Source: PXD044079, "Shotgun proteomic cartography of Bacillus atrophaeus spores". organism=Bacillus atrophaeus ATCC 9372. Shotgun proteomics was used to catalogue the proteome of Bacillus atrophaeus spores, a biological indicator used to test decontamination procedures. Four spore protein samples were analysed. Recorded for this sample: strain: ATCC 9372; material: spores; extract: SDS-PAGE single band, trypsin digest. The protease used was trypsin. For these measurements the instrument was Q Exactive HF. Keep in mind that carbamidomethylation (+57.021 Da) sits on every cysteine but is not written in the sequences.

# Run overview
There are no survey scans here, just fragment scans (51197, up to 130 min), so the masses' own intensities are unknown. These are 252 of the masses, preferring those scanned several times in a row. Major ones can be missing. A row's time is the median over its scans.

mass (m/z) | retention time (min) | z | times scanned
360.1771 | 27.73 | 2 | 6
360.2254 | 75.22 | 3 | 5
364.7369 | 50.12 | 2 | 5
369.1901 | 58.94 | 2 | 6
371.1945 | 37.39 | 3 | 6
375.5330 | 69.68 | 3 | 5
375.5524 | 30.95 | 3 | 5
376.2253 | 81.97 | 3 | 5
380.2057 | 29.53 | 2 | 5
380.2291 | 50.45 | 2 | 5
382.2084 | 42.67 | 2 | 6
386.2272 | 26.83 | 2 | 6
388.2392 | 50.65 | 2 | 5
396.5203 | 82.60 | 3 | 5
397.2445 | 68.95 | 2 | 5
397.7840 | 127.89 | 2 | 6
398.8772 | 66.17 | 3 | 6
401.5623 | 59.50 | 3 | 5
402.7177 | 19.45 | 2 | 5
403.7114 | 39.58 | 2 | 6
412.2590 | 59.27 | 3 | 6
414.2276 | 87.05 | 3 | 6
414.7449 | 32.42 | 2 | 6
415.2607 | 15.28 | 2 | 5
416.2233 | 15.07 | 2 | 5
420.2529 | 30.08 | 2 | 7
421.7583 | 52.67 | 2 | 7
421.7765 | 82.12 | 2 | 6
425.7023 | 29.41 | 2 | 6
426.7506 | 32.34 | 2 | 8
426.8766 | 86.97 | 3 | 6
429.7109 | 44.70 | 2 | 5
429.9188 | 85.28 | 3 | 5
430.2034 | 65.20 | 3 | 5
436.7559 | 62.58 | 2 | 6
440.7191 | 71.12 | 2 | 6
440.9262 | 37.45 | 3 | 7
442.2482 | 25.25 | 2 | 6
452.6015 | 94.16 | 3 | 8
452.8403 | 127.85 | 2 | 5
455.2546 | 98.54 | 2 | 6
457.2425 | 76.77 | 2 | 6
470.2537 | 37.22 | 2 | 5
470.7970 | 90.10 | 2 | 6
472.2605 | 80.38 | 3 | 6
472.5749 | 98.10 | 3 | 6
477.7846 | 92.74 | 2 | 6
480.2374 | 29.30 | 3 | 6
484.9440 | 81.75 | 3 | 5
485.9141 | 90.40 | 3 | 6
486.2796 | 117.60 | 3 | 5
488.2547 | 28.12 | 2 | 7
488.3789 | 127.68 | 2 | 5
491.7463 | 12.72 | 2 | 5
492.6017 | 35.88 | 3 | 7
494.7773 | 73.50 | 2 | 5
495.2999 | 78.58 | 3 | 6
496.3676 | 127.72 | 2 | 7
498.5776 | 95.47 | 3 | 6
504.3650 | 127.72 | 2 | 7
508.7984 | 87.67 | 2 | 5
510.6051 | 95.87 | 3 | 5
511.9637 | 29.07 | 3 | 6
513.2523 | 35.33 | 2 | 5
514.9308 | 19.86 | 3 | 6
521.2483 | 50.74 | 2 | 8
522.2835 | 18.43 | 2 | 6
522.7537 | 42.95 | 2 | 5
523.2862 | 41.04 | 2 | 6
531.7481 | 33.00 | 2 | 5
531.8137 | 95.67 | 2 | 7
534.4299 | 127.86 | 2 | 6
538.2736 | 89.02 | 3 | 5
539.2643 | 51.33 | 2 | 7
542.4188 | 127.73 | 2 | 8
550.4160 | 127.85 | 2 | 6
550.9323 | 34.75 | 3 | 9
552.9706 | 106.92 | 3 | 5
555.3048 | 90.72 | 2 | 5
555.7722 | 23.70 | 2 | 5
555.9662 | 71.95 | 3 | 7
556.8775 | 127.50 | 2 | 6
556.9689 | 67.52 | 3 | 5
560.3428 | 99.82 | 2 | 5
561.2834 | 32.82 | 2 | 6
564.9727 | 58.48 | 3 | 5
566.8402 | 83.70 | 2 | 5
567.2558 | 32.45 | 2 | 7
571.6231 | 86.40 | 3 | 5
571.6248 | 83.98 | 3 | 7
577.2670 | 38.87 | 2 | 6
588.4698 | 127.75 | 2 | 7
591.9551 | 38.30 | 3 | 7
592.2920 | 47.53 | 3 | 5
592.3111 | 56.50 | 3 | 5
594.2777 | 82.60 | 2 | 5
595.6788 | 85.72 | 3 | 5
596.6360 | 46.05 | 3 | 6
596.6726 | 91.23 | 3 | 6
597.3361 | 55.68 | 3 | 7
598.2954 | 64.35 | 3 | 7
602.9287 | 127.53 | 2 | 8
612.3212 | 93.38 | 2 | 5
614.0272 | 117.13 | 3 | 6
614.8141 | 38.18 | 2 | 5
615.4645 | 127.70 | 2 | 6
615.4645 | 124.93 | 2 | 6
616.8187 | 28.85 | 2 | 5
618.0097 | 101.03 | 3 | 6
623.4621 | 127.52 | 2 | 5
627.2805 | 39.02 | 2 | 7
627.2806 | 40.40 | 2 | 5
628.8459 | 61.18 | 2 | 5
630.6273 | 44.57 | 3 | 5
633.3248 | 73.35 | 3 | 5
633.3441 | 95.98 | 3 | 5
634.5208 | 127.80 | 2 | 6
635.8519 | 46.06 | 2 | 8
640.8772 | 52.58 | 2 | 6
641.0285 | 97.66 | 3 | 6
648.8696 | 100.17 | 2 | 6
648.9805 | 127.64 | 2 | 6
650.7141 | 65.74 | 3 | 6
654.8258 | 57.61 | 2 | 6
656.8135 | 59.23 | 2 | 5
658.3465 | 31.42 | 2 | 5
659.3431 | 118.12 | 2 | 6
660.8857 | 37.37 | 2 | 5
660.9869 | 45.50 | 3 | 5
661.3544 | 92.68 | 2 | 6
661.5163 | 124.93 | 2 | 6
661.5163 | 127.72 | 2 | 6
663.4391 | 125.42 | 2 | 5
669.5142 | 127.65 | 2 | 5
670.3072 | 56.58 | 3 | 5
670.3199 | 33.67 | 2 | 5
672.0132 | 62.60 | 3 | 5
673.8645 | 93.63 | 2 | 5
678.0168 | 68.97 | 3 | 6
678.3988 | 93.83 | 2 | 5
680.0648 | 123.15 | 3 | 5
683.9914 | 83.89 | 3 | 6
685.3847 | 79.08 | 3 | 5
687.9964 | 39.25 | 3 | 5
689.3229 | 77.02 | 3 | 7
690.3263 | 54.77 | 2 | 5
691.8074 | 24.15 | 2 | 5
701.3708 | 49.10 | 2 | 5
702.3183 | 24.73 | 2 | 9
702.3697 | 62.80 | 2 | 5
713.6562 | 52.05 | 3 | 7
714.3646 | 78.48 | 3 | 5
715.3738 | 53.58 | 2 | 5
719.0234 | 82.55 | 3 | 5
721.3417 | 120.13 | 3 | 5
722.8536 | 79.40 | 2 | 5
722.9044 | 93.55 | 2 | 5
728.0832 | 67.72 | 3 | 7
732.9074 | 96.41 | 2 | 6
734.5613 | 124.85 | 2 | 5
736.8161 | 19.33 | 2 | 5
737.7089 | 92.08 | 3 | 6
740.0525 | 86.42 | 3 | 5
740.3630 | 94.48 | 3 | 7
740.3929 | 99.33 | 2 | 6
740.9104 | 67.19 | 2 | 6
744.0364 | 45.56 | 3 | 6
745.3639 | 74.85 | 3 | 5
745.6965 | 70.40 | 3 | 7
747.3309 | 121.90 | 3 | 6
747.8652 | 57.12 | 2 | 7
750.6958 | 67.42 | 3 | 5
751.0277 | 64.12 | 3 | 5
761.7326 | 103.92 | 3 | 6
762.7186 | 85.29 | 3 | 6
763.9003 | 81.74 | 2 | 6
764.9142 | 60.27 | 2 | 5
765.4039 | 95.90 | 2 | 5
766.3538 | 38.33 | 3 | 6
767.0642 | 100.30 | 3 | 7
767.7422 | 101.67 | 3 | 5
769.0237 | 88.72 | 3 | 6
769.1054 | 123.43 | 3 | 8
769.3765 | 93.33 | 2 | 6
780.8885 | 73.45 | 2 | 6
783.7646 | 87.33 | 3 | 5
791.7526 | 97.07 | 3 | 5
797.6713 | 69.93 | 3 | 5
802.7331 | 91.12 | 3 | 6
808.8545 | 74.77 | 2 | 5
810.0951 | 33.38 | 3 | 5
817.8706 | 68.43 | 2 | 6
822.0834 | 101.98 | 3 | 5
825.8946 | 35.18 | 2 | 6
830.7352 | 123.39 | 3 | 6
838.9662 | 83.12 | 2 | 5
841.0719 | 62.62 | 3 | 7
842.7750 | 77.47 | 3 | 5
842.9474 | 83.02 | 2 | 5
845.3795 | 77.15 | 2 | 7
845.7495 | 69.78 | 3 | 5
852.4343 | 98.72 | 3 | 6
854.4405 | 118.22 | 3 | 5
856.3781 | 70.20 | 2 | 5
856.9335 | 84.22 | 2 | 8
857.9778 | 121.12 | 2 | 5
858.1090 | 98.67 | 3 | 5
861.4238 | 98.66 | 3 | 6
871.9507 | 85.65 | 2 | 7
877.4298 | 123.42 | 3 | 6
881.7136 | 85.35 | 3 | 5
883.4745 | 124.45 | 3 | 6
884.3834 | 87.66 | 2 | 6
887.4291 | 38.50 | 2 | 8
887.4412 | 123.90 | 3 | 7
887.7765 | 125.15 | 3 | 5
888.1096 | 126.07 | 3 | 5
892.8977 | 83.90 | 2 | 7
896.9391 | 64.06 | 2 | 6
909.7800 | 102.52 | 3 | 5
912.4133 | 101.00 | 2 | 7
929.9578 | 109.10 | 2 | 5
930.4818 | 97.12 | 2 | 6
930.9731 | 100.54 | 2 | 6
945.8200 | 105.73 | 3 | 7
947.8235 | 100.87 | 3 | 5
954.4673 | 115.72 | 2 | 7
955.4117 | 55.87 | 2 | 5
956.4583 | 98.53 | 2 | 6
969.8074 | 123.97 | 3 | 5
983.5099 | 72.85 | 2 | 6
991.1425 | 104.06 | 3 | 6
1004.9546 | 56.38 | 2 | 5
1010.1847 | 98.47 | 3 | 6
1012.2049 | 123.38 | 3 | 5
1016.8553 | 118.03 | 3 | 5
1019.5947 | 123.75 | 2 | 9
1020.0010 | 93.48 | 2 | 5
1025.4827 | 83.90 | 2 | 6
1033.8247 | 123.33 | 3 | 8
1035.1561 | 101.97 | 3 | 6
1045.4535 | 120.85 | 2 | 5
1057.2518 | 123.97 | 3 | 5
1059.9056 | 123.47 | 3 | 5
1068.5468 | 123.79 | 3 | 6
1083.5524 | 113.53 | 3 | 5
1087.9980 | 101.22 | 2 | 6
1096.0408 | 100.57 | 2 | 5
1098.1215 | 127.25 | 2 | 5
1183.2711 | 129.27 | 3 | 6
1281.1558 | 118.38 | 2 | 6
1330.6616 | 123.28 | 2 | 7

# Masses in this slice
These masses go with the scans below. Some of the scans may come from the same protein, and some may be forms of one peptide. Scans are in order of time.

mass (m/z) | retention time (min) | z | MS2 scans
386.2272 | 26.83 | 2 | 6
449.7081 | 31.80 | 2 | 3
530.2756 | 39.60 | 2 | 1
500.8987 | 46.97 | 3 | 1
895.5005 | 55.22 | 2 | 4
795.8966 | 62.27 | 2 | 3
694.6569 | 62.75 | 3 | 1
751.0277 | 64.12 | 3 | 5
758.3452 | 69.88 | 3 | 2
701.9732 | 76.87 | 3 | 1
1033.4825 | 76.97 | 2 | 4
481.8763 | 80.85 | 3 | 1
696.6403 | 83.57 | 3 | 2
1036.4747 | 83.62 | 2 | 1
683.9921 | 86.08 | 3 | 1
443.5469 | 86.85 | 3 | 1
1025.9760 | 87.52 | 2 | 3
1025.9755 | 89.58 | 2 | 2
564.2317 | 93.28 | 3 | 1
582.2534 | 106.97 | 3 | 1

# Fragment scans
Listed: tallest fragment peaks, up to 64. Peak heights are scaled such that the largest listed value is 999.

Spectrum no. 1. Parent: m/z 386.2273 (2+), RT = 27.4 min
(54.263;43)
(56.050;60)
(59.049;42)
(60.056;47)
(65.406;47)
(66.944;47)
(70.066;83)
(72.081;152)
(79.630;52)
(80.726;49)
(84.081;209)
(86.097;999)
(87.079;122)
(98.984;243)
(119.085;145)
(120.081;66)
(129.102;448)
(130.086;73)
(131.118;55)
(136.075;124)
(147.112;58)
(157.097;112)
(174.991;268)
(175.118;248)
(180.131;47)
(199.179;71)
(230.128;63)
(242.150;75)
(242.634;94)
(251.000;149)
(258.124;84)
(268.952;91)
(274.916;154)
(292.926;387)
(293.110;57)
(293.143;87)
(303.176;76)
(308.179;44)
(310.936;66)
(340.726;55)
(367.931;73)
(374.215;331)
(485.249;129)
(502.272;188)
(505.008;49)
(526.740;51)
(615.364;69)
Candidate: GVIQAAGR [confident]
Ion assignments:
| m/z | ion |
|---|---|
| 175.12 | y1 |
| 303.18 | y3 |
| 374.22 | y4 |
| 502.27 | y5 |
| 308.18 | y6 2+ |
| 157.10 | b2 |
| 485.25 | y5-NH3 |
| 129.10 | a2 |
| 242.15 | IQ internal |
| 72.08 | Imm-V |
| 86.10 | Imm-L/I |

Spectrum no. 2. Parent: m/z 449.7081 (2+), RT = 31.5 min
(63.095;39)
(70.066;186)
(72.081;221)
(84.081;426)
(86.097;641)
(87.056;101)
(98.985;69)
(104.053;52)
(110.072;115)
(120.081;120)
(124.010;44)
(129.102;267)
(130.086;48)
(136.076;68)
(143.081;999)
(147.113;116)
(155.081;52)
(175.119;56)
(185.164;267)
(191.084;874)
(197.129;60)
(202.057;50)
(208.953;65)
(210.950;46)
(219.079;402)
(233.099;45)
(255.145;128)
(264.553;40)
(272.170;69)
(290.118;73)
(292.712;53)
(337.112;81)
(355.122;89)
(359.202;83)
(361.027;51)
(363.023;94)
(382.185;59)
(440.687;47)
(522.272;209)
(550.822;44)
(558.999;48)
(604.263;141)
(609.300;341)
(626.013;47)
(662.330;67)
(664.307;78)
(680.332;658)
Candidate: SMASYSPR [confident]
Ion assignments:
| m/z | ion |
|---|---|
| 175.12 | y1 |
| 272.17 | y2 |
| 359.20 | y3 |
| 522.27 | y4 |
| 609.30 | y5 |
| 680.33 | y6 |
| 219.08 | b2 |
| 290.12 | b3 |
| 255.15 | y2-NH3 |
| 662.33 | y6-H2O |
| 191.08 | a2 |
| 70.07 | Imm-P |
| 104.05 | Imm-M |
| 136.08 | Imm-Y |

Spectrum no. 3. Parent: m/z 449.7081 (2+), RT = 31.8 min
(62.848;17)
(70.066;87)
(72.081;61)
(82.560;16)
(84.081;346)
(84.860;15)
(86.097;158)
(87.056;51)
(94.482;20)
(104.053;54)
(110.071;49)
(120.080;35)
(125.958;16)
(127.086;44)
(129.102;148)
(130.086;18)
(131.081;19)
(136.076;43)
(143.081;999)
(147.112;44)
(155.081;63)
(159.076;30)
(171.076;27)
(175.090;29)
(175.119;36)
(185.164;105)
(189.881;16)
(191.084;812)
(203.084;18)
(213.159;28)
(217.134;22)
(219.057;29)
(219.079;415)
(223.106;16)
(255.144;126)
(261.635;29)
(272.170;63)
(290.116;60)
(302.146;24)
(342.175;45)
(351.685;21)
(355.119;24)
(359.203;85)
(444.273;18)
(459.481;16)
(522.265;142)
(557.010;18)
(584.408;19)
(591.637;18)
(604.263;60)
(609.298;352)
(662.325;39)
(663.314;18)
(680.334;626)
Same precursor as scan 2 and at about the same time. Recurring here: that scan's b2, b3, y1, y2, y3, y4, y5 and y6.
Candidate: SMASYSPR [confident]
Ion assignments:
| m/z | ion |
|---|---|
| 175.12 | y1 |
| 272.17 | y2 |
| 359.20 | y3 |
| 522.27 | y4 |
| 261.64 | y4 2+ |
| 609.30 | y5 |
| 680.33 | y6 |
| 219.08 | b2 |
| 290.12 | b3 |
| 255.14 | y2-NH3 |
| 342.18 | y3-NH3 |
| 662.33 | y6-H2O |
| 663.31 | y6-NH3 |
| 191.08 | a2 |
| 131.08 | AS-CO internal |
| 159.08 | AS internal |
| 175.09 | MA-CO internal |
| 203.08 | MA internal |
| 70.07 | Imm-P |
| 104.05 | Imm-M |
| 136.08 | Imm-Y |

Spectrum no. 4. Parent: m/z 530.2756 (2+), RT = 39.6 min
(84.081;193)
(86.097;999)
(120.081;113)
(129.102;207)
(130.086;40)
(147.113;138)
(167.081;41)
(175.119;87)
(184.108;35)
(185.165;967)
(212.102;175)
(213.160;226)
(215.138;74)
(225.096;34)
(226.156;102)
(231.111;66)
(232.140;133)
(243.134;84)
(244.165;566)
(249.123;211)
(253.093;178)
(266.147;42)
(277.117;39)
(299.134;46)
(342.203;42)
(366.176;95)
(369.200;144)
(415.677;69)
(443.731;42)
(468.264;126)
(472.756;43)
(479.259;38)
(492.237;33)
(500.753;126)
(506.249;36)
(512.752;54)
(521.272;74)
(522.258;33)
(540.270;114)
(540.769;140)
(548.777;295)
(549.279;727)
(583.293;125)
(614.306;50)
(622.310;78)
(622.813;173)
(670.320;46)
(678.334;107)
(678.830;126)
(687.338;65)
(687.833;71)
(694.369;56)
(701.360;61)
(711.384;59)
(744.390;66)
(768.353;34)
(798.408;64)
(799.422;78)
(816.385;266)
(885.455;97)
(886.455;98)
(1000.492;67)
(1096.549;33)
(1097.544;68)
Candidate: DHIIISDPK + a sodium ion in place of a proton (+21.982 Da) (site open) [probable]
Ion assignments:
| m/z | ion |
|---|---|
| 147.11 | y1 |
| 244.17 | y2 |
| 694.37 | y6 |
| 472.76 | y8 2+ |
| 253.09 | b2 |
| 366.18 | b3 |
| 479.26 | b4 |
| 816.39 | b7 |
| 129.10 | y1-H2O |
| 130.09 | y1-NH3 |
| 226.16 | y2-H2O |
| 225.10 | a2 |
| 521.27 | parent-H2O 2+ |
| 84.08 | Imm-K-NH3 |
| 86.10 | Imm-L/I |

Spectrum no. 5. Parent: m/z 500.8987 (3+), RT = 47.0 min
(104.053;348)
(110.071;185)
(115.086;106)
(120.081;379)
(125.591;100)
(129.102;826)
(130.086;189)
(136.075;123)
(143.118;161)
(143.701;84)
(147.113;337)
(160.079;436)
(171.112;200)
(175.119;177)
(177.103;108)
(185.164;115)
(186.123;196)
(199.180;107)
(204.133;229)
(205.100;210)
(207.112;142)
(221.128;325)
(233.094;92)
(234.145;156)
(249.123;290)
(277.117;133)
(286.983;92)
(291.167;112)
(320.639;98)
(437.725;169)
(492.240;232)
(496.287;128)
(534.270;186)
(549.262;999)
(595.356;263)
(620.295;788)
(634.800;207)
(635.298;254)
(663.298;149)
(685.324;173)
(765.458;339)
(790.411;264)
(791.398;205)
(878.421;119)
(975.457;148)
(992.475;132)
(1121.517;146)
Candidate: MTFENSKEWNSK [confident]
Ion assignments:
| m/z | ion |
|---|---|
| 147.11 | y1 |
| 234.15 | y2 |
| 534.27 | y4 |
| 663.30 | y5 |
| 791.40 | y6 |
| 878.42 | y7 |
| 992.48 | y8 |
| 1121.52 | y9 |
| 634.80 | y10 2+ |
| 685.32 | y11 2+ |
| 233.09 | b2 |
| 129.10 | y1-H2O |
| 130.09 | y1-NH3 |
| 975.46 | y8-NH3 |
| 205.10 | a2 |
| 104.05 | Imm-M |
| 120.08 | Imm-F |
| 635.30 | y10 2+ iso1 |

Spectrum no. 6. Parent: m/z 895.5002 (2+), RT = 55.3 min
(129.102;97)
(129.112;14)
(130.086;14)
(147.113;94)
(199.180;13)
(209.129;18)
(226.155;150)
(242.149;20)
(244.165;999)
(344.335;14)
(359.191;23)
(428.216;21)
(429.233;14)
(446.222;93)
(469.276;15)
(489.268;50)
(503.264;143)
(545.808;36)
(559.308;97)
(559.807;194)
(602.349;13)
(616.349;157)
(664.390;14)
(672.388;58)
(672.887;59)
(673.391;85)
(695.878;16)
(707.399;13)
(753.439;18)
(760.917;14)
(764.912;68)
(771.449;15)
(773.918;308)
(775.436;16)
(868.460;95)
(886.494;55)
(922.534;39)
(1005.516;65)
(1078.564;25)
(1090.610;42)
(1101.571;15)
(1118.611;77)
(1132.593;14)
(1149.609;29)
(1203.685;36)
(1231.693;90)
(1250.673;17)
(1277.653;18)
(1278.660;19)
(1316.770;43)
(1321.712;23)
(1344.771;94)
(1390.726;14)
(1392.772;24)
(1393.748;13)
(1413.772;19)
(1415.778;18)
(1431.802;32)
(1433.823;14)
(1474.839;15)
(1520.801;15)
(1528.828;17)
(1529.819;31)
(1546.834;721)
Against scan 1, the neutral mass is about 1018.55 Da heavier. Shifted by that mass: scan 1's y3 to 1321.71 (y12 here), y4 to 1392.77 (y13 here), y5 to 1520.80 (y14 here).
Candidate: GVIQAAGRDHIIISDPK [confident]
Ion assignments:
| m/z | ion |
|---|---|
| 147.11 | y1 |
| 244.17 | y2 |
| 359.19 | y3 |
| 446.22 | y4 |
| 559.31 | y5 |
| 672.39 | y6 |
| 922.53 | y8 |
| 1250.67 | y11 |
| 1321.71 | y12 |
| 1392.77 | y13 |
| 1520.80 | y14 |
| 760.92 | y14 2+ |
| 469.28 | b5 |
| 753.44 | b8 |
| 868.46 | b9 |
| 1005.52 | b10 |
| 503.26 | b10 2+ |
| 1118.61 | b11 |
| 559.81 | b11 2+ |
| 1231.69 | b12 |
| 616.35 | b12 2+ |
| 1344.77 | b13 |
| 672.89 | b13 2+ |
| 1431.80 | b14 |
| 1546.83 | b15 |
| 773.92 | b15 2+ |
| 130.09 | y1-NH3 |
| 226.16 | y2-H2O |
| 428.22 | y4-H2O |
| 1101.57 | b11-NH3 |
| 1413.77 | b14-H2O |
| 707.40 | b14-H2O 2+ |
| 1528.83 | b15-H2O |
| 1529.82 | b15-NH3 |
| 764.91 | b15-H2O 2+ |
| 129.10 | a2 |
| 1090.61 | a11 |
| 1203.69 | a12 |
| 1316.77 | a13 |
| 886.49 | parent-H2O 2+ |
| 242.15 | IQ internal |
| 429.23 | IISD internal |
| 129.11 | Imm-R |
| 673.39 | b13 2+ iso1 |

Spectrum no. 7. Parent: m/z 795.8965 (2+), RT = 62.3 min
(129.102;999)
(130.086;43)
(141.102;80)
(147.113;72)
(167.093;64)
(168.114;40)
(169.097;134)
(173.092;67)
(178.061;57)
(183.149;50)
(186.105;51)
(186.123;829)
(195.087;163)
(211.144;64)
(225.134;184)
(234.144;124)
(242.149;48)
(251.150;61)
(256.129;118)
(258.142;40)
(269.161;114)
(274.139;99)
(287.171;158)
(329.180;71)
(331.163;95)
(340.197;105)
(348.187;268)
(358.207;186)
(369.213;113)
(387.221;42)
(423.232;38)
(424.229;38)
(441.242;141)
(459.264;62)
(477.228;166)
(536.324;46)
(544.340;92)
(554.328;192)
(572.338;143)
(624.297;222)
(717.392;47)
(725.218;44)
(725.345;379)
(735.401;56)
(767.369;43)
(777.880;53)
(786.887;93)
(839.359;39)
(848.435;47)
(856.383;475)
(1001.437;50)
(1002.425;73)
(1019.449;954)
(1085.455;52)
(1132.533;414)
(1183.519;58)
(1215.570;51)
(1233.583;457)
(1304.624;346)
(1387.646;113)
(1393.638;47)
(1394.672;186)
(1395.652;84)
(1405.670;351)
Candidate: GKTATIYMTFENSK [confident]
Ion assignments:
| m/z | ion |
|---|---|
| 147.11 | y1 |
| 234.14 | y2 |
| 348.19 | y3 |
| 477.23 | y4 |
| 624.30 | y5 |
| 725.35 | y6 |
| 856.38 | y7 |
| 1019.45 | y8 |
| 1132.53 | y9 |
| 1233.58 | y10 |
| 1304.62 | y11 |
| 1405.67 | y12 |
| 186.12 | b2 |
| 287.17 | b3 |
| 358.21 | b4 |
| 572.34 | b6 |
| 735.40 | b7 |
| 129.10 | y1-H2O |
| 130.09 | y1-NH3 |
| 331.16 | y3-NH3 |
| 839.36 | y7-NH3 |
| 1001.44 | y8-H2O |
| 1002.43 | y8-NH3 |
| 1215.57 | y10-H2O |
| 1387.65 | y12-H2O |
| 168.11 | b2-H2O |
| 169.10 | b2-NH3 |
| 269.16 | b3-H2O |
| 340.20 | b4-H2O |
| 441.24 | b5-H2O |
| 554.33 | b6-H2O |
| 717.39 | b7-H2O |
| 848.44 | b8-H2O |
| 544.34 | a6 |
| 786.89 | parent-H2O 2+ |
| 173.09 | TA internal |
| 256.13 | TAT-H2O internal |
| 274.14 | TAT internal |
| 387.22 | TATI internal |

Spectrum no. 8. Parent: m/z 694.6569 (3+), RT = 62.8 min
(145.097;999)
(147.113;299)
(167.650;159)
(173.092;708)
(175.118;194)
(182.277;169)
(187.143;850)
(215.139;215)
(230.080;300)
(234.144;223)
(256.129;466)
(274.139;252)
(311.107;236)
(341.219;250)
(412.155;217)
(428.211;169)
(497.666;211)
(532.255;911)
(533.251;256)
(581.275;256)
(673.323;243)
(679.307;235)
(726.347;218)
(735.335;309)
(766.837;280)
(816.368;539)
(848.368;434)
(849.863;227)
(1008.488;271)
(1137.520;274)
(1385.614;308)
Candidate: TATIYM[Oxidation]TFENSKEW[Oxidation]NSK [likely]
Ion assignments:
| m/z | ion |
|---|---|
| 147.11 | y1 |
| 234.14 | y2 |
| 679.31 | y5 |
| 1008.49 | y8 |
| 1137.52 | y9 |
| 1385.61 | y11 |
| 848.37 | y13 2+ |
| 173.09 | b2 |
| 274.14 | b3 |
| 532.26 | y4-H2O |
| 816.37 | y13-CH4SO 2+ |
| 256.13 | b3-H2O |
| 145.10 | a2 |
| 673.32 | parent-CH4SO 3+ |
| 187.14 | TI-CO internal |
| 215.14 | TI internal |
| 311.11 | YM[Oxidation] internal |
| 412.16 | YM[Oxidation]T internal |

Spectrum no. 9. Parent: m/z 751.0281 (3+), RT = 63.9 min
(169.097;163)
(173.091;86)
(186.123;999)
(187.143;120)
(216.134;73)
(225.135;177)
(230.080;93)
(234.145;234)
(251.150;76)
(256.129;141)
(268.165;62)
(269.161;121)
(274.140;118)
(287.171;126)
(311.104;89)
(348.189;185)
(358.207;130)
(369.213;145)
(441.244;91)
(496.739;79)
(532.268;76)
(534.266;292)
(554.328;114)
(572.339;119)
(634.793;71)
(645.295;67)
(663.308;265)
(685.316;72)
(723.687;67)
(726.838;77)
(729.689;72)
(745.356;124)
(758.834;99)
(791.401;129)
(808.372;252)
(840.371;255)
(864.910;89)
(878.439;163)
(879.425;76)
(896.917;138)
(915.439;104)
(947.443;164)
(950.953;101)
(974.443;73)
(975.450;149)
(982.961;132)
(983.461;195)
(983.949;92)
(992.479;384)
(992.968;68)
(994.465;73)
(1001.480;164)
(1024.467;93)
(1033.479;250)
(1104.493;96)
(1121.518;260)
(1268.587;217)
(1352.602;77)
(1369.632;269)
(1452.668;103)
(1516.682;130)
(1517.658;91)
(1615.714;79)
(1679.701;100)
Compared with scan 7, the neutral mass is about 660.28 Da heavier. The peaks in common include scan 7's b2, b3, b4, b6, y2 and y3. Moved by the same mass: scan 7's y7 to 1516.68 (y12 here).
Candidate: GKTATIYM[Oxidation]TFENSKEWNSK [confident]
Ion assignments:
| m/z | ion |
|---|---|
| 234.15 | y2 |
| 348.19 | y3 |
| 534.27 | y4 |
| 663.31 | y5 |
| 791.40 | y6 |
| 878.44 | y7 |
| 992.48 | y8 |
| 496.74 | y8 2+ |
| 1121.52 | y9 |
| 1268.59 | y10 |
| 634.79 | y10 2+ |
| 1369.63 | y11 |
| 685.32 | y11 2+ |
| 1516.68 | y12 |
| 758.83 | y12 2+ |
| 840.37 | y13 2+ |
| 896.92 | y14 2+ |
| 947.44 | y15 2+ |
| 982.96 | y16 2+ |
| 1033.48 | y17 2+ |
| 186.12 | b2 |
| 287.17 | b3 |
| 358.21 | b4 |
| 572.34 | b6 |
| 216.13 | y2-H2O |
| 645.30 | y5-H2O |
| 975.45 | y8-NH3 |
| 1104.49 | y9-NH3 |
| 1352.60 | y11-NH3 |
| 1452.67 | y12-CH4SO |
| 726.84 | y12-CH4SO 2+ |
| 808.37 | y13-CH4SO 2+ |
| 864.91 | y14-CH4SO 2+ |
| 915.44 | y15-CH4SO 2+ |
| 950.95 | y16-CH4SO 2+ |
| 974.44 | y16-NH3 2+ |
| 1001.48 | y17-CH4SO 2+ |
| 1024.47 | y17-H2O 2+ |
| 169.10 | b2-NH3 |
| 269.16 | b3-H2O |
| 441.24 | b5-H2O |
| 554.33 | b6-H2O |
| 729.69 | parent-CH4SO 3+ |
| 745.36 | parent-NH3 3+ |
| 173.09 | TA internal |
| 256.13 | TAT-H2O internal |
| 274.14 | TAT internal |
| 311.10 | YM[Oxidation] internal |
| 983.46 | y16 2+ iso1 |

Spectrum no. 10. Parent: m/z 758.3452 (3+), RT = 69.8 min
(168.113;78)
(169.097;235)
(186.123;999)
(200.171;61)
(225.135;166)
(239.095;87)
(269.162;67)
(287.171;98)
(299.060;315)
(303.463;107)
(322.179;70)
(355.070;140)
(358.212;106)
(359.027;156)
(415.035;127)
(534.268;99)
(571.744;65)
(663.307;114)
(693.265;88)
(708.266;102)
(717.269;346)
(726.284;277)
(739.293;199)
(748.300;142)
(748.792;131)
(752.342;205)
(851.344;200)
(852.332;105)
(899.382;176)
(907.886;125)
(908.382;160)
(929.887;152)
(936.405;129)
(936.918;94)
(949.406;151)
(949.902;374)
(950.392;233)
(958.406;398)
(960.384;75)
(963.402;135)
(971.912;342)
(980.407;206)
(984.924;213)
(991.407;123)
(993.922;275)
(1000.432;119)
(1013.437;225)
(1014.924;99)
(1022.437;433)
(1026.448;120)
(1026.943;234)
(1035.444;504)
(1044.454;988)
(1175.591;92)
Candidate: GKTATIYMTFENSKEWNSK with a calcium ion in place of two protons (+37.947 Da); the site is not settled [possible]
Ion assignments:
| m/z | ion |
|---|---|
| 534.27 | y4 |
| 663.31 | y5 |
| 851.34 | y13 2+ |
| 907.89 | y14 2+ |
| 958.41 | y15 2+ |
| 993.92 | y16 2+ |
| 1044.45 | y17 2+ |
| 186.12 | b2 |
| 287.17 | b3 |
| 358.21 | b4 |
| 899.38 | y14-NH3 2+ |
| 949.41 | y15-H2O 2+ |
| 949.90 | y15-NH3 2+ |
| 984.92 | y16-H2O 2+ |
| 1035.44 | y17-H2O 2+ |
| 168.11 | b2-H2O |
| 169.10 | b2-NH3 |
| 269.16 | b3-H2O |
| 752.34 | parent-H2O 3+ |
| 908.38 | y14 2+ iso1 |

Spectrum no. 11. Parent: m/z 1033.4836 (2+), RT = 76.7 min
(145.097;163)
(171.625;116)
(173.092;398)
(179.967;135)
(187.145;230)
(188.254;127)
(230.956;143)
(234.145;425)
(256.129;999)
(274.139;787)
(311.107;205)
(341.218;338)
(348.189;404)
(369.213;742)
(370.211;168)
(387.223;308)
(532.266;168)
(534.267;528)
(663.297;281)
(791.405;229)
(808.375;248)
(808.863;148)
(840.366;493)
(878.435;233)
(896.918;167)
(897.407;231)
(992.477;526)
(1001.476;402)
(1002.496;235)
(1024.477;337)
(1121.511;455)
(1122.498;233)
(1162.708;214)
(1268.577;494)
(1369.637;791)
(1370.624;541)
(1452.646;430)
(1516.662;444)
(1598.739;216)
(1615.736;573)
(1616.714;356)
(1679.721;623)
Relative to scan 9, this peptide measures about 185.11 Da lighter. The peaks in common include scan 9's y7, y8, y9, y10, y11, y12, y13 2+ and y14 2+. Moved by the same mass: scan 9's b4 to 173.09 (b2 here), b6 to 387.22 (b4 here).
Candidate: TATIYM[Oxidation]TFENSKEWNSK [confident]
Ion assignments:
| m/z | ion |
|---|---|
| 234.15 | y2 |
| 348.19 | y3 |
| 534.27 | y4 |
| 791.41 | y6 |
| 878.44 | y7 |
| 992.48 | y8 |
| 1121.51 | y9 |
| 1268.58 | y10 |
| 1369.64 | y11 |
| 1516.66 | y12 |
| 1679.72 | y13 |
| 840.37 | y13 2+ |
| 896.92 | y14 2+ |
| 173.09 | b2 |
| 274.14 | b3 |
| 387.22 | b4 |
| 1615.74 | y13-CH4SO |
| 808.38 | y13-CH4SO 2+ |
| 256.13 | b3-H2O |
| 369.21 | b4-H2O |
| 145.10 | a2 |
| 1001.48 | parent-CH4SO 2+ |
| 1024.48 | parent-H2O 2+ |
| 311.11 | YM[Oxidation] internal |

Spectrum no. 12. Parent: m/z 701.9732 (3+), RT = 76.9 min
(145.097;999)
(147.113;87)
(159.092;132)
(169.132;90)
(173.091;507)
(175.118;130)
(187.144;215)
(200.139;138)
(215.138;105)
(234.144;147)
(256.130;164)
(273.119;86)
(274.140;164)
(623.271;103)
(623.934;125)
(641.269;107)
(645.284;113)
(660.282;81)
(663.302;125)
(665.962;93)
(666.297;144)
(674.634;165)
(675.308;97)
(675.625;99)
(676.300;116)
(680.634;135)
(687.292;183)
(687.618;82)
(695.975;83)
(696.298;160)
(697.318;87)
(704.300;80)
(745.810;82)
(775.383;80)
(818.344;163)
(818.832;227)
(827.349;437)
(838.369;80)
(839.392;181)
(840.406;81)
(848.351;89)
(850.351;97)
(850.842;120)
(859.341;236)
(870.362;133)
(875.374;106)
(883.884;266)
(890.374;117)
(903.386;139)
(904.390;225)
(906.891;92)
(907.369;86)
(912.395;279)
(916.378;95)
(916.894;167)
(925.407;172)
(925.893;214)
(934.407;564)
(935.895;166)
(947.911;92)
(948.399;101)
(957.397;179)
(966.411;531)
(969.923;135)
Candidate: TATIYM[Oxidation]TFENSKEWNSK + a calcium ion in place of two protons (+37.947 Da) (site open) [possible]
Ion assignments:
| m/z | ion |
|---|---|
| 147.11 | y1 |
| 234.14 | y2 |
| 663.30 | y5 |
| 704.30 | y11 2+ |
| 859.34 | y13 2+ |
| 966.41 | y15 2+ |
| 173.09 | b2 |
| 274.14 | b3 |
| 697.32 | b6 |
| 935.90 | b15 2+ |
| 827.35 | y13-CH4SO 2+ |
| 850.35 | y13-H2O 2+ |
| 850.84 | y13-NH3 2+ |
| 906.89 | y14-H2O 2+ |
| 907.37 | y14-NH3 2+ |
| 934.41 | y15-CH4SO 2+ |
| 957.40 | y15-H2O 2+ |
| 256.13 | b3-H2O |
| 870.36 | b14-NH3 2+ |
| 145.10 | a2 |
| 680.63 | parent-CH4SO 3+ |
| 695.98 | parent-H2O 3+ |
| 696.30 | parent-NH3 3+ |
| 187.14 | TI-CO internal |
| 215.14 | TI internal |
| 159.09 | Imm-W |

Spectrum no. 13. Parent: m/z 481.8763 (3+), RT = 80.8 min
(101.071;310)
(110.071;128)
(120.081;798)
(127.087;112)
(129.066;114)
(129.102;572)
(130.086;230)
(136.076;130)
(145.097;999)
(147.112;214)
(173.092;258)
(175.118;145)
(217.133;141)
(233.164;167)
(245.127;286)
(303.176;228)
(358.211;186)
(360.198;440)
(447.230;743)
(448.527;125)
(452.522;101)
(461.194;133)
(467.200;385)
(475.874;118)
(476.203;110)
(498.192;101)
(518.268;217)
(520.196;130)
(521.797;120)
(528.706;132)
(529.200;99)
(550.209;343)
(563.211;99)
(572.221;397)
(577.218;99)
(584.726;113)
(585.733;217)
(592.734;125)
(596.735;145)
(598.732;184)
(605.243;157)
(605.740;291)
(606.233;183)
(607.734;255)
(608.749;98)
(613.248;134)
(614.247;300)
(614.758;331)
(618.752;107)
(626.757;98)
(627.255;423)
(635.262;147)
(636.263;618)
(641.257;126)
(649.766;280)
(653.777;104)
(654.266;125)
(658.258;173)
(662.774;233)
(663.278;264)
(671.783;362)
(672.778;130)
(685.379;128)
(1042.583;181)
Candidate: unassigned

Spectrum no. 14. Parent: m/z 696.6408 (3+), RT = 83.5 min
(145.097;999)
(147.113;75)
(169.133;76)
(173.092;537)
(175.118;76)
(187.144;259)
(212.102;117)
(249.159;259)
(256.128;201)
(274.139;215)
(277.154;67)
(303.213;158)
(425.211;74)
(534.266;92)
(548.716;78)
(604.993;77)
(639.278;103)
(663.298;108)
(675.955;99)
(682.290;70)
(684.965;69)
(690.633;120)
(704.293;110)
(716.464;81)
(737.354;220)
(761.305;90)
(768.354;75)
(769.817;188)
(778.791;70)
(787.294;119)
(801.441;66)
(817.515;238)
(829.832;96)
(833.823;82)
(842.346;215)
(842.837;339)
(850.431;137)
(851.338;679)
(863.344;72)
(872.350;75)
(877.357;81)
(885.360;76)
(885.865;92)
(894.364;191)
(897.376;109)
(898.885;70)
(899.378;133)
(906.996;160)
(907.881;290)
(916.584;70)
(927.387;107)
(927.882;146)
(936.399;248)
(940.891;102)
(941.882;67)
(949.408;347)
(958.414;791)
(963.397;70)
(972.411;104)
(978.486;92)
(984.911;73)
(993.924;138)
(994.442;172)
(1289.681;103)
Compared with scan 11, this peptide measures about 21.95 Da heavier. The peaks in common include scan 11's b2, b3 and y4. Moved by the same mass, divided by the ion's charge: scan 11's y13 2+ to 851.34, y14 2+ to 907.88.
Candidate: TATIYMTFENSKEWNSK, carrying a calcium ion in place of two protons (+37.947 Da) at an undetermined site [probable]
Ion assignments:
| m/z | ion |
|---|---|
| 147.11 | y1 |
| 534.27 | y4 |
| 663.30 | y5 |
| 704.29 | y11 2+ |
| 769.82 | y12 2+ |
| 851.34 | y13 2+ |
| 907.88 | y14 2+ |
| 958.41 | y15 2+ |
| 639.28 | y15 3+ |
| 993.92 | y16 2+ |
| 173.09 | b2 |
| 274.14 | b3 |
| 927.88 | b15 2+ |
| 761.31 | y12-NH3 2+ |
| 842.35 | y13-H2O 2+ |
| 842.84 | y13-NH3 2+ |
| 898.89 | y14-H2O 2+ |
| 899.38 | y14-NH3 2+ |
| 949.41 | y15-H2O 2+ |
| 984.91 | y16-H2O 2+ |
| 256.13 | b3-H2O |
| 145.10 | a2 |
| 690.63 | parent-H2O 3+ |
| 249.16 | IY-CO internal |
| 277.15 | IY internal |

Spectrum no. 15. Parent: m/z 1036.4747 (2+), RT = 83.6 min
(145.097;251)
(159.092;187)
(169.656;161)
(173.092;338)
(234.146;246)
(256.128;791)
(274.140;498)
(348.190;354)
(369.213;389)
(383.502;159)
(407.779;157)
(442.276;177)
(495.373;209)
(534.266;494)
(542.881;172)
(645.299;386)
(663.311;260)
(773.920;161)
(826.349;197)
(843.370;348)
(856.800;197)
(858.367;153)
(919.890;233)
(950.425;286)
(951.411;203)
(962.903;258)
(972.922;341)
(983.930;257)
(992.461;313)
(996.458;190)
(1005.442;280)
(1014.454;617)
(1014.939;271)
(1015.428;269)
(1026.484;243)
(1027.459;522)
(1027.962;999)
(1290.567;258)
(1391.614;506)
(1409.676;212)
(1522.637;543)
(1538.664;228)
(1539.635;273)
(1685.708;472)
Against scan 11, the neutral mass is about 5.98 Da heavier. Recurring here: scan 11's b2, b3, y2, y3, y4 and y8. Shifted by that mass, divided by the ion's charge: that scan's y12 to 1522.64, y13 to 1685.71, y13 2+ to 843.37.
Candidate: TATIYMTFENSKEWNSK plus a sodium ion in place of a proton (+21.982 Da), site not determined [probable]
Ion assignments:
| m/z | ion |
|---|---|
| 234.15 | y2 |
| 348.19 | y3 |
| 534.27 | y4 |
| 663.31 | y5 |
| 992.46 | y8 |
| 1290.57 | y10 |
| 1391.61 | y11 |
| 1522.64 | y12 |
| 1685.71 | y13 |
| 843.37 | y13 2+ |
| 950.43 | y15 2+ |
| 173.09 | b2 |
| 274.14 | b3 |
| 1538.66 | b13 |
| 919.89 | b15 2+ |
| 645.30 | y5-H2O |
| 256.13 | b3-H2O |
| 369.21 | b4-H2O |
| 145.10 | a2 |
| 1027.46 | parent-H2O 2+ |
| 1027.96 | parent-NH3 2+ |
| 159.09 | Imm-W |

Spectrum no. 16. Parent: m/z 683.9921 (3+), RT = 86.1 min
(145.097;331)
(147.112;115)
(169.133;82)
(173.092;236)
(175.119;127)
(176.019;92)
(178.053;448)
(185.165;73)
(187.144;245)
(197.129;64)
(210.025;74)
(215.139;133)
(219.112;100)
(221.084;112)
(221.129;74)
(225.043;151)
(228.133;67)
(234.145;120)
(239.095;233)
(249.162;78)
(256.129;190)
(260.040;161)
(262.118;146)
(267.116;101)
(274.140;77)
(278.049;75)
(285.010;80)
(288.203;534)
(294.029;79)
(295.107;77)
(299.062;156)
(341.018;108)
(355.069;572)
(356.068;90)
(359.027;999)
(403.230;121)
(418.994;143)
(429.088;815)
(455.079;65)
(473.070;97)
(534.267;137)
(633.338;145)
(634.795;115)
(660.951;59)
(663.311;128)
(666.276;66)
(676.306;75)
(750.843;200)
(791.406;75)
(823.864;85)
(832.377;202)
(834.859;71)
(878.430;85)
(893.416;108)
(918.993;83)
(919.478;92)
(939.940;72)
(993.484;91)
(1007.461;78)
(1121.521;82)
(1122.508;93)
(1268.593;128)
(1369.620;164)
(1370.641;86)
Compared with scan 11, this peptide measures about 16.00 Da lighter. Recurring here: scan 11's b2, b3, y2, y4, y6, y7, y9 and y10. Moved by the same mass, divided by the ion's charge: scan 11's y13 2+ to 832.38.
Candidate: TATIYMTFENSKEWNSK [confident]
Ion assignments:
| m/z | ion |
|---|---|
| 147.11 | y1 |
| 234.15 | y2 |
| 534.27 | y4 |
| 663.31 | y5 |
| 791.41 | y6 |
| 878.43 | y7 |
| 1121.52 | y9 |
| 1268.59 | y10 |
| 634.80 | y10 2+ |
| 750.84 | y12 2+ |
| 832.38 | y13 2+ |
| 173.09 | b2 |
| 274.14 | b3 |
| 823.86 | y13-NH3 2+ |
| 256.13 | b3-H2O |
| 1370.64 | b12-NH3 |
| 145.10 | a2 |

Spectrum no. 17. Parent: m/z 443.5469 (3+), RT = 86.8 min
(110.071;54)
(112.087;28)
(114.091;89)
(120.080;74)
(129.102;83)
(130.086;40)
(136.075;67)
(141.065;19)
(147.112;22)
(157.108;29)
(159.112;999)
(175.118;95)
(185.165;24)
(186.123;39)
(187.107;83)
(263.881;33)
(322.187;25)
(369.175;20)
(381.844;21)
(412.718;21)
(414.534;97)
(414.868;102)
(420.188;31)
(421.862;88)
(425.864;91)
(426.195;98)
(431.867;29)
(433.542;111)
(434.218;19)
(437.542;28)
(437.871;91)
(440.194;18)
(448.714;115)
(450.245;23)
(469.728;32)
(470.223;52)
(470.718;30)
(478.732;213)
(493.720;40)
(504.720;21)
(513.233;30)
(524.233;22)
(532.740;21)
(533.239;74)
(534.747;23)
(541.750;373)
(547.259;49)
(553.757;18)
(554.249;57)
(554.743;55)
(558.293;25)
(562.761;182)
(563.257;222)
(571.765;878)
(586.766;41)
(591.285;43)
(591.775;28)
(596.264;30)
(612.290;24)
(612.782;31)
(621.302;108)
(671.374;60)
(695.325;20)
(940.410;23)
Candidate: no peptide assigned

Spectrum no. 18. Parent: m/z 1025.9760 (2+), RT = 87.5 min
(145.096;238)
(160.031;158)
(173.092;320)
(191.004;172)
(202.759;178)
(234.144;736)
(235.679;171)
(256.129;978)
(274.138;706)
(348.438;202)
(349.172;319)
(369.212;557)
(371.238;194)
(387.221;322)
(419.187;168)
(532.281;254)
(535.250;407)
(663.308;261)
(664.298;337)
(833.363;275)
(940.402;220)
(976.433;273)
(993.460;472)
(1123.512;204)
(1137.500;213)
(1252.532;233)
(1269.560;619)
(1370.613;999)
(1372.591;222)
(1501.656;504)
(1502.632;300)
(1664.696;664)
Against scan 16, this peptide measures about 0.98 Da heavier. The peaks in common include that scan's b2, b3 and y2. Shifted by that mass: that scan's y4 to 535.25, y5 to 664.30, y10 to 1269.56.
Candidate: TATIYMTFENSKEWN[Deamidated]SK [confident]
Ion assignments:
| m/z | ion |
|---|---|
| 234.14 | y2 |
| 349.17 | y3 |
| 535.25 | y4 |
| 664.30 | y5 |
| 993.46 | y8 |
| 1269.56 | y10 |
| 1370.61 | y11 |
| 1501.66 | y12 |
| 1664.70 | y13 |
| 173.09 | b2 |
| 274.14 | b3 |
| 387.22 | b4 |
| 976.43 | y8-NH3 |
| 1252.53 | y10-NH3 |
| 256.13 | b3-H2O |
| 369.21 | b4-H2O |
| 532.28 | b5-H2O |
| 663.31 | b6-H2O |
| 145.10 | a2 |

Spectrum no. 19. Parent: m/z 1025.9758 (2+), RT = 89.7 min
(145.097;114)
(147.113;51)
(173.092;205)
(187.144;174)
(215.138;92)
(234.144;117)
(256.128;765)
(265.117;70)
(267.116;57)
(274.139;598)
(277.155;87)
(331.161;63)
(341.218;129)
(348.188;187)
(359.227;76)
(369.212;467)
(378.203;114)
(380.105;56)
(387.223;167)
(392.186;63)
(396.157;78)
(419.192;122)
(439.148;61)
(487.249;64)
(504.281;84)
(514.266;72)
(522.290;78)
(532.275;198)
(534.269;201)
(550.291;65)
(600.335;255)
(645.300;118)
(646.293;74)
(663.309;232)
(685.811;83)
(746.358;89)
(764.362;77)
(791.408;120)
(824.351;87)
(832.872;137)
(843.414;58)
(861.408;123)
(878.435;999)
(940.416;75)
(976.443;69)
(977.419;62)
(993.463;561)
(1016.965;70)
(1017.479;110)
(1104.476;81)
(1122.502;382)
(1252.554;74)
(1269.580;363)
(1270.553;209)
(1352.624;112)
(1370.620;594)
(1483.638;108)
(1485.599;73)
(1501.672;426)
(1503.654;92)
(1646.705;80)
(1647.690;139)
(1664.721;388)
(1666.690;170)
Same precursor as scan 18, but 2 min later. A modification may sit on another residue here, which would move the fragments between the two sites. Recurring here: scan 18's b3, b4, y2, y8, y10, y11, y12 and y13.
Candidate: TATIYMTFEN[Deamidated]SKEWNSK [confident]
Ion assignments:
| m/z | ion |
|---|---|
| 147.11 | y1 |
| 234.14 | y2 |
| 348.19 | y3 |
| 534.27 | y4 |
| 663.31 | y5 |
| 791.41 | y6 |
| 878.44 | y7 |
| 993.46 | y8 |
| 1122.50 | y9 |
| 1269.58 | y10 |
| 1370.62 | y11 |
| 685.81 | y11 2+ |
| 1501.67 | y12 |
| 1664.72 | y13 |
| 832.87 | y13 2+ |
| 173.09 | b2 |
| 274.14 | b3 |
| 387.22 | b4 |
| 550.29 | b5 |
| 331.16 | y3-NH3 |
| 645.30 | y5-H2O |
| 646.29 | y5-NH3 |
| 861.41 | y7-NH3 |
| 976.44 | y8-NH3 |
| 1104.48 | y9-H2O |
| 1252.55 | y10-NH3 |
| 1352.62 | y11-H2O |
| 1483.64 | y12-H2O |
| 1646.71 | y13-H2O |
| 1647.69 | y13-NH3 |
| 824.35 | y13-NH3 2+ |
| 256.13 | b3-H2O |
| 369.21 | b4-H2O |
| 532.28 | b5-H2O |
| 764.36 | b7-H2O |
| 145.10 | a2 |
| 359.23 | a4 |
| 522.29 | a5 |
| 1016.97 | parent-H2O 2+ |
| 1017.48 | parent-NH3 2+ |
| 187.14 | TI-CO internal |
| 215.14 | TI internal |
| 277.16 | IY internal |
| 378.20 | TIY internal |
| 396.16 | YMT internal |

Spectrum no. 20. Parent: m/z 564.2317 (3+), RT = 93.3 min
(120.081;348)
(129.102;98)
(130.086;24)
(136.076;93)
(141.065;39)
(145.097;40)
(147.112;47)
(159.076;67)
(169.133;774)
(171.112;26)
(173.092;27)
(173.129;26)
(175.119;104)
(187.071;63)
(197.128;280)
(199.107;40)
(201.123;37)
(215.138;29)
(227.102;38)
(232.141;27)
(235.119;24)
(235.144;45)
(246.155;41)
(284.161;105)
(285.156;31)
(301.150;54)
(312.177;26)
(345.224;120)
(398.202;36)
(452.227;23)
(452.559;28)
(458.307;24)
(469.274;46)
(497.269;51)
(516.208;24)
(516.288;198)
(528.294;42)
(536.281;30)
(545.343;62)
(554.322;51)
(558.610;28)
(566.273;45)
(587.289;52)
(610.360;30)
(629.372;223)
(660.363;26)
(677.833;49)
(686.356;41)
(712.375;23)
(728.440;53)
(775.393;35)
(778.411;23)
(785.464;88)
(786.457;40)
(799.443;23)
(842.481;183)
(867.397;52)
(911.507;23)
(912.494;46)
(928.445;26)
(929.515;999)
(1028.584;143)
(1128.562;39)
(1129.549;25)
Candidate: unidentified

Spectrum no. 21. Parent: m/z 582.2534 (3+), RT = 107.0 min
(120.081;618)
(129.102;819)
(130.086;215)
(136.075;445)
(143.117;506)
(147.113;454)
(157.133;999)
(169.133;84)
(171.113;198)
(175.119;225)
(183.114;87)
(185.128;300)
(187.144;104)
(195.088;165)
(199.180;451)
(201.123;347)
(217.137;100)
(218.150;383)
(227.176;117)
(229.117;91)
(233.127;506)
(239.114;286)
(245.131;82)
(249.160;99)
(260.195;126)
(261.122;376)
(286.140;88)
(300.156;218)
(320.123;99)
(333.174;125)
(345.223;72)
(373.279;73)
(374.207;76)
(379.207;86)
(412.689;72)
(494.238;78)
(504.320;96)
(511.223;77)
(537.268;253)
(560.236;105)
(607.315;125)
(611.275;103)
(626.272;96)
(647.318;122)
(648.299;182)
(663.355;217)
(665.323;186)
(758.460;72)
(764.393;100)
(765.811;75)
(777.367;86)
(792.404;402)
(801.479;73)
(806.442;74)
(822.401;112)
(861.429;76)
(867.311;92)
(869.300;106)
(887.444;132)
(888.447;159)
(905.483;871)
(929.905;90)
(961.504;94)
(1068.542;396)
Candidate: no peptide assigned

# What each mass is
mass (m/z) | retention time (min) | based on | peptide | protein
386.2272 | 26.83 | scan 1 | GVIQAAGR | Spore coat protein GerQ (A0ABM5M289)
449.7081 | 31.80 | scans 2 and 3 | SMASYSPR | Spore coat protein GerQ (A0ABM5M289)
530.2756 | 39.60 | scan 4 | DHIIISDPK and a sodium ion in place of a proton (+21.982 Da), position not fixed by the fragments | Spore coat protein GerQ (A0ABM5M289)
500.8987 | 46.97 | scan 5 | MTFENSKEWNSK | Spore coat protein GerQ (A0ABM5M289)
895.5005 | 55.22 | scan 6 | GVIQAAGRDHIIISDPK | Spore coat protein GerQ (A0ABM5M289)
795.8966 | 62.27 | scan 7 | GKTATIYMTFENSK | Spore coat protein GerQ (A0ABM5M289)
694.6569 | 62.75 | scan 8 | TATIYM[Oxidation]TFENSKEW[Oxidation]NSK (uncertain) | Spore coat protein GerQ (A0ABM5M289), if the peptide is right
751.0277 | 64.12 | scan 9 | GKTATIYM[Oxidation]TFENSKEWNSK | Spore coat protein GerQ (A0ABM5M289)
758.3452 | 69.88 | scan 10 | GKTATIYMTFENSKEWNSK with a calcium ion in place of two protons (+37.947 Da); the site is not settled (only a guess) | Spore coat protein GerQ (A0ABM5M289), if the peptide is right
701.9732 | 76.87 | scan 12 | TATIYM[Oxidation]TFENSKEWNSK and a calcium ion in place of two protons (+37.947 Da), position not fixed by the fragments (only a guess) | Spore coat protein GerQ (A0ABM5M289), if the peptide is right
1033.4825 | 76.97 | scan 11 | TATIYM[Oxidation]TFENSKEWNSK | Spore coat protein GerQ (A0ABM5M289)
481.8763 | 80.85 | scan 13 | not assigned | -
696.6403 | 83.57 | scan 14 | TATIYMTFENSKEWNSK + a calcium ion in place of two protons (+37.947 Da) (site open) | Spore coat protein GerQ (A0ABM5M289)
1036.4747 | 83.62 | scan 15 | TATIYMTFENSKEWNSK, carrying a sodium ion in place of a proton (+21.982 Da) at an undetermined site | Spore coat protein GerQ (A0ABM5M289)
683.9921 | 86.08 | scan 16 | TATIYMTFENSKEWNSK | Spore coat protein GerQ (A0ABM5M289)
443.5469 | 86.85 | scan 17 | not assigned | -
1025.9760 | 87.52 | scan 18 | TATIYMTFENSKEWN[Deamidated]SK | Spore coat protein GerQ (A0ABM5M289)
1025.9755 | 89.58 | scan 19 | TATIYMTFEN[Deamidated]SKEWNSK | Spore coat protein GerQ (A0ABM5M289)
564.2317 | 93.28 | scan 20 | not assigned | -
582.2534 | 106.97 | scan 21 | not assigned | -

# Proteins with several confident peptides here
- Scans 1, 2, 3, 4, 5, 6, 7, 9, 11, 14, 15, 16, 18 and 19: 8 peptides of Spore coat protein GerQ (BATR1942_16855, A0ABM5M289). These scans cover residues 110-128, 132-148 and 176-183 of its 183 residues. Scans 8, 10 and 12 may belong here too.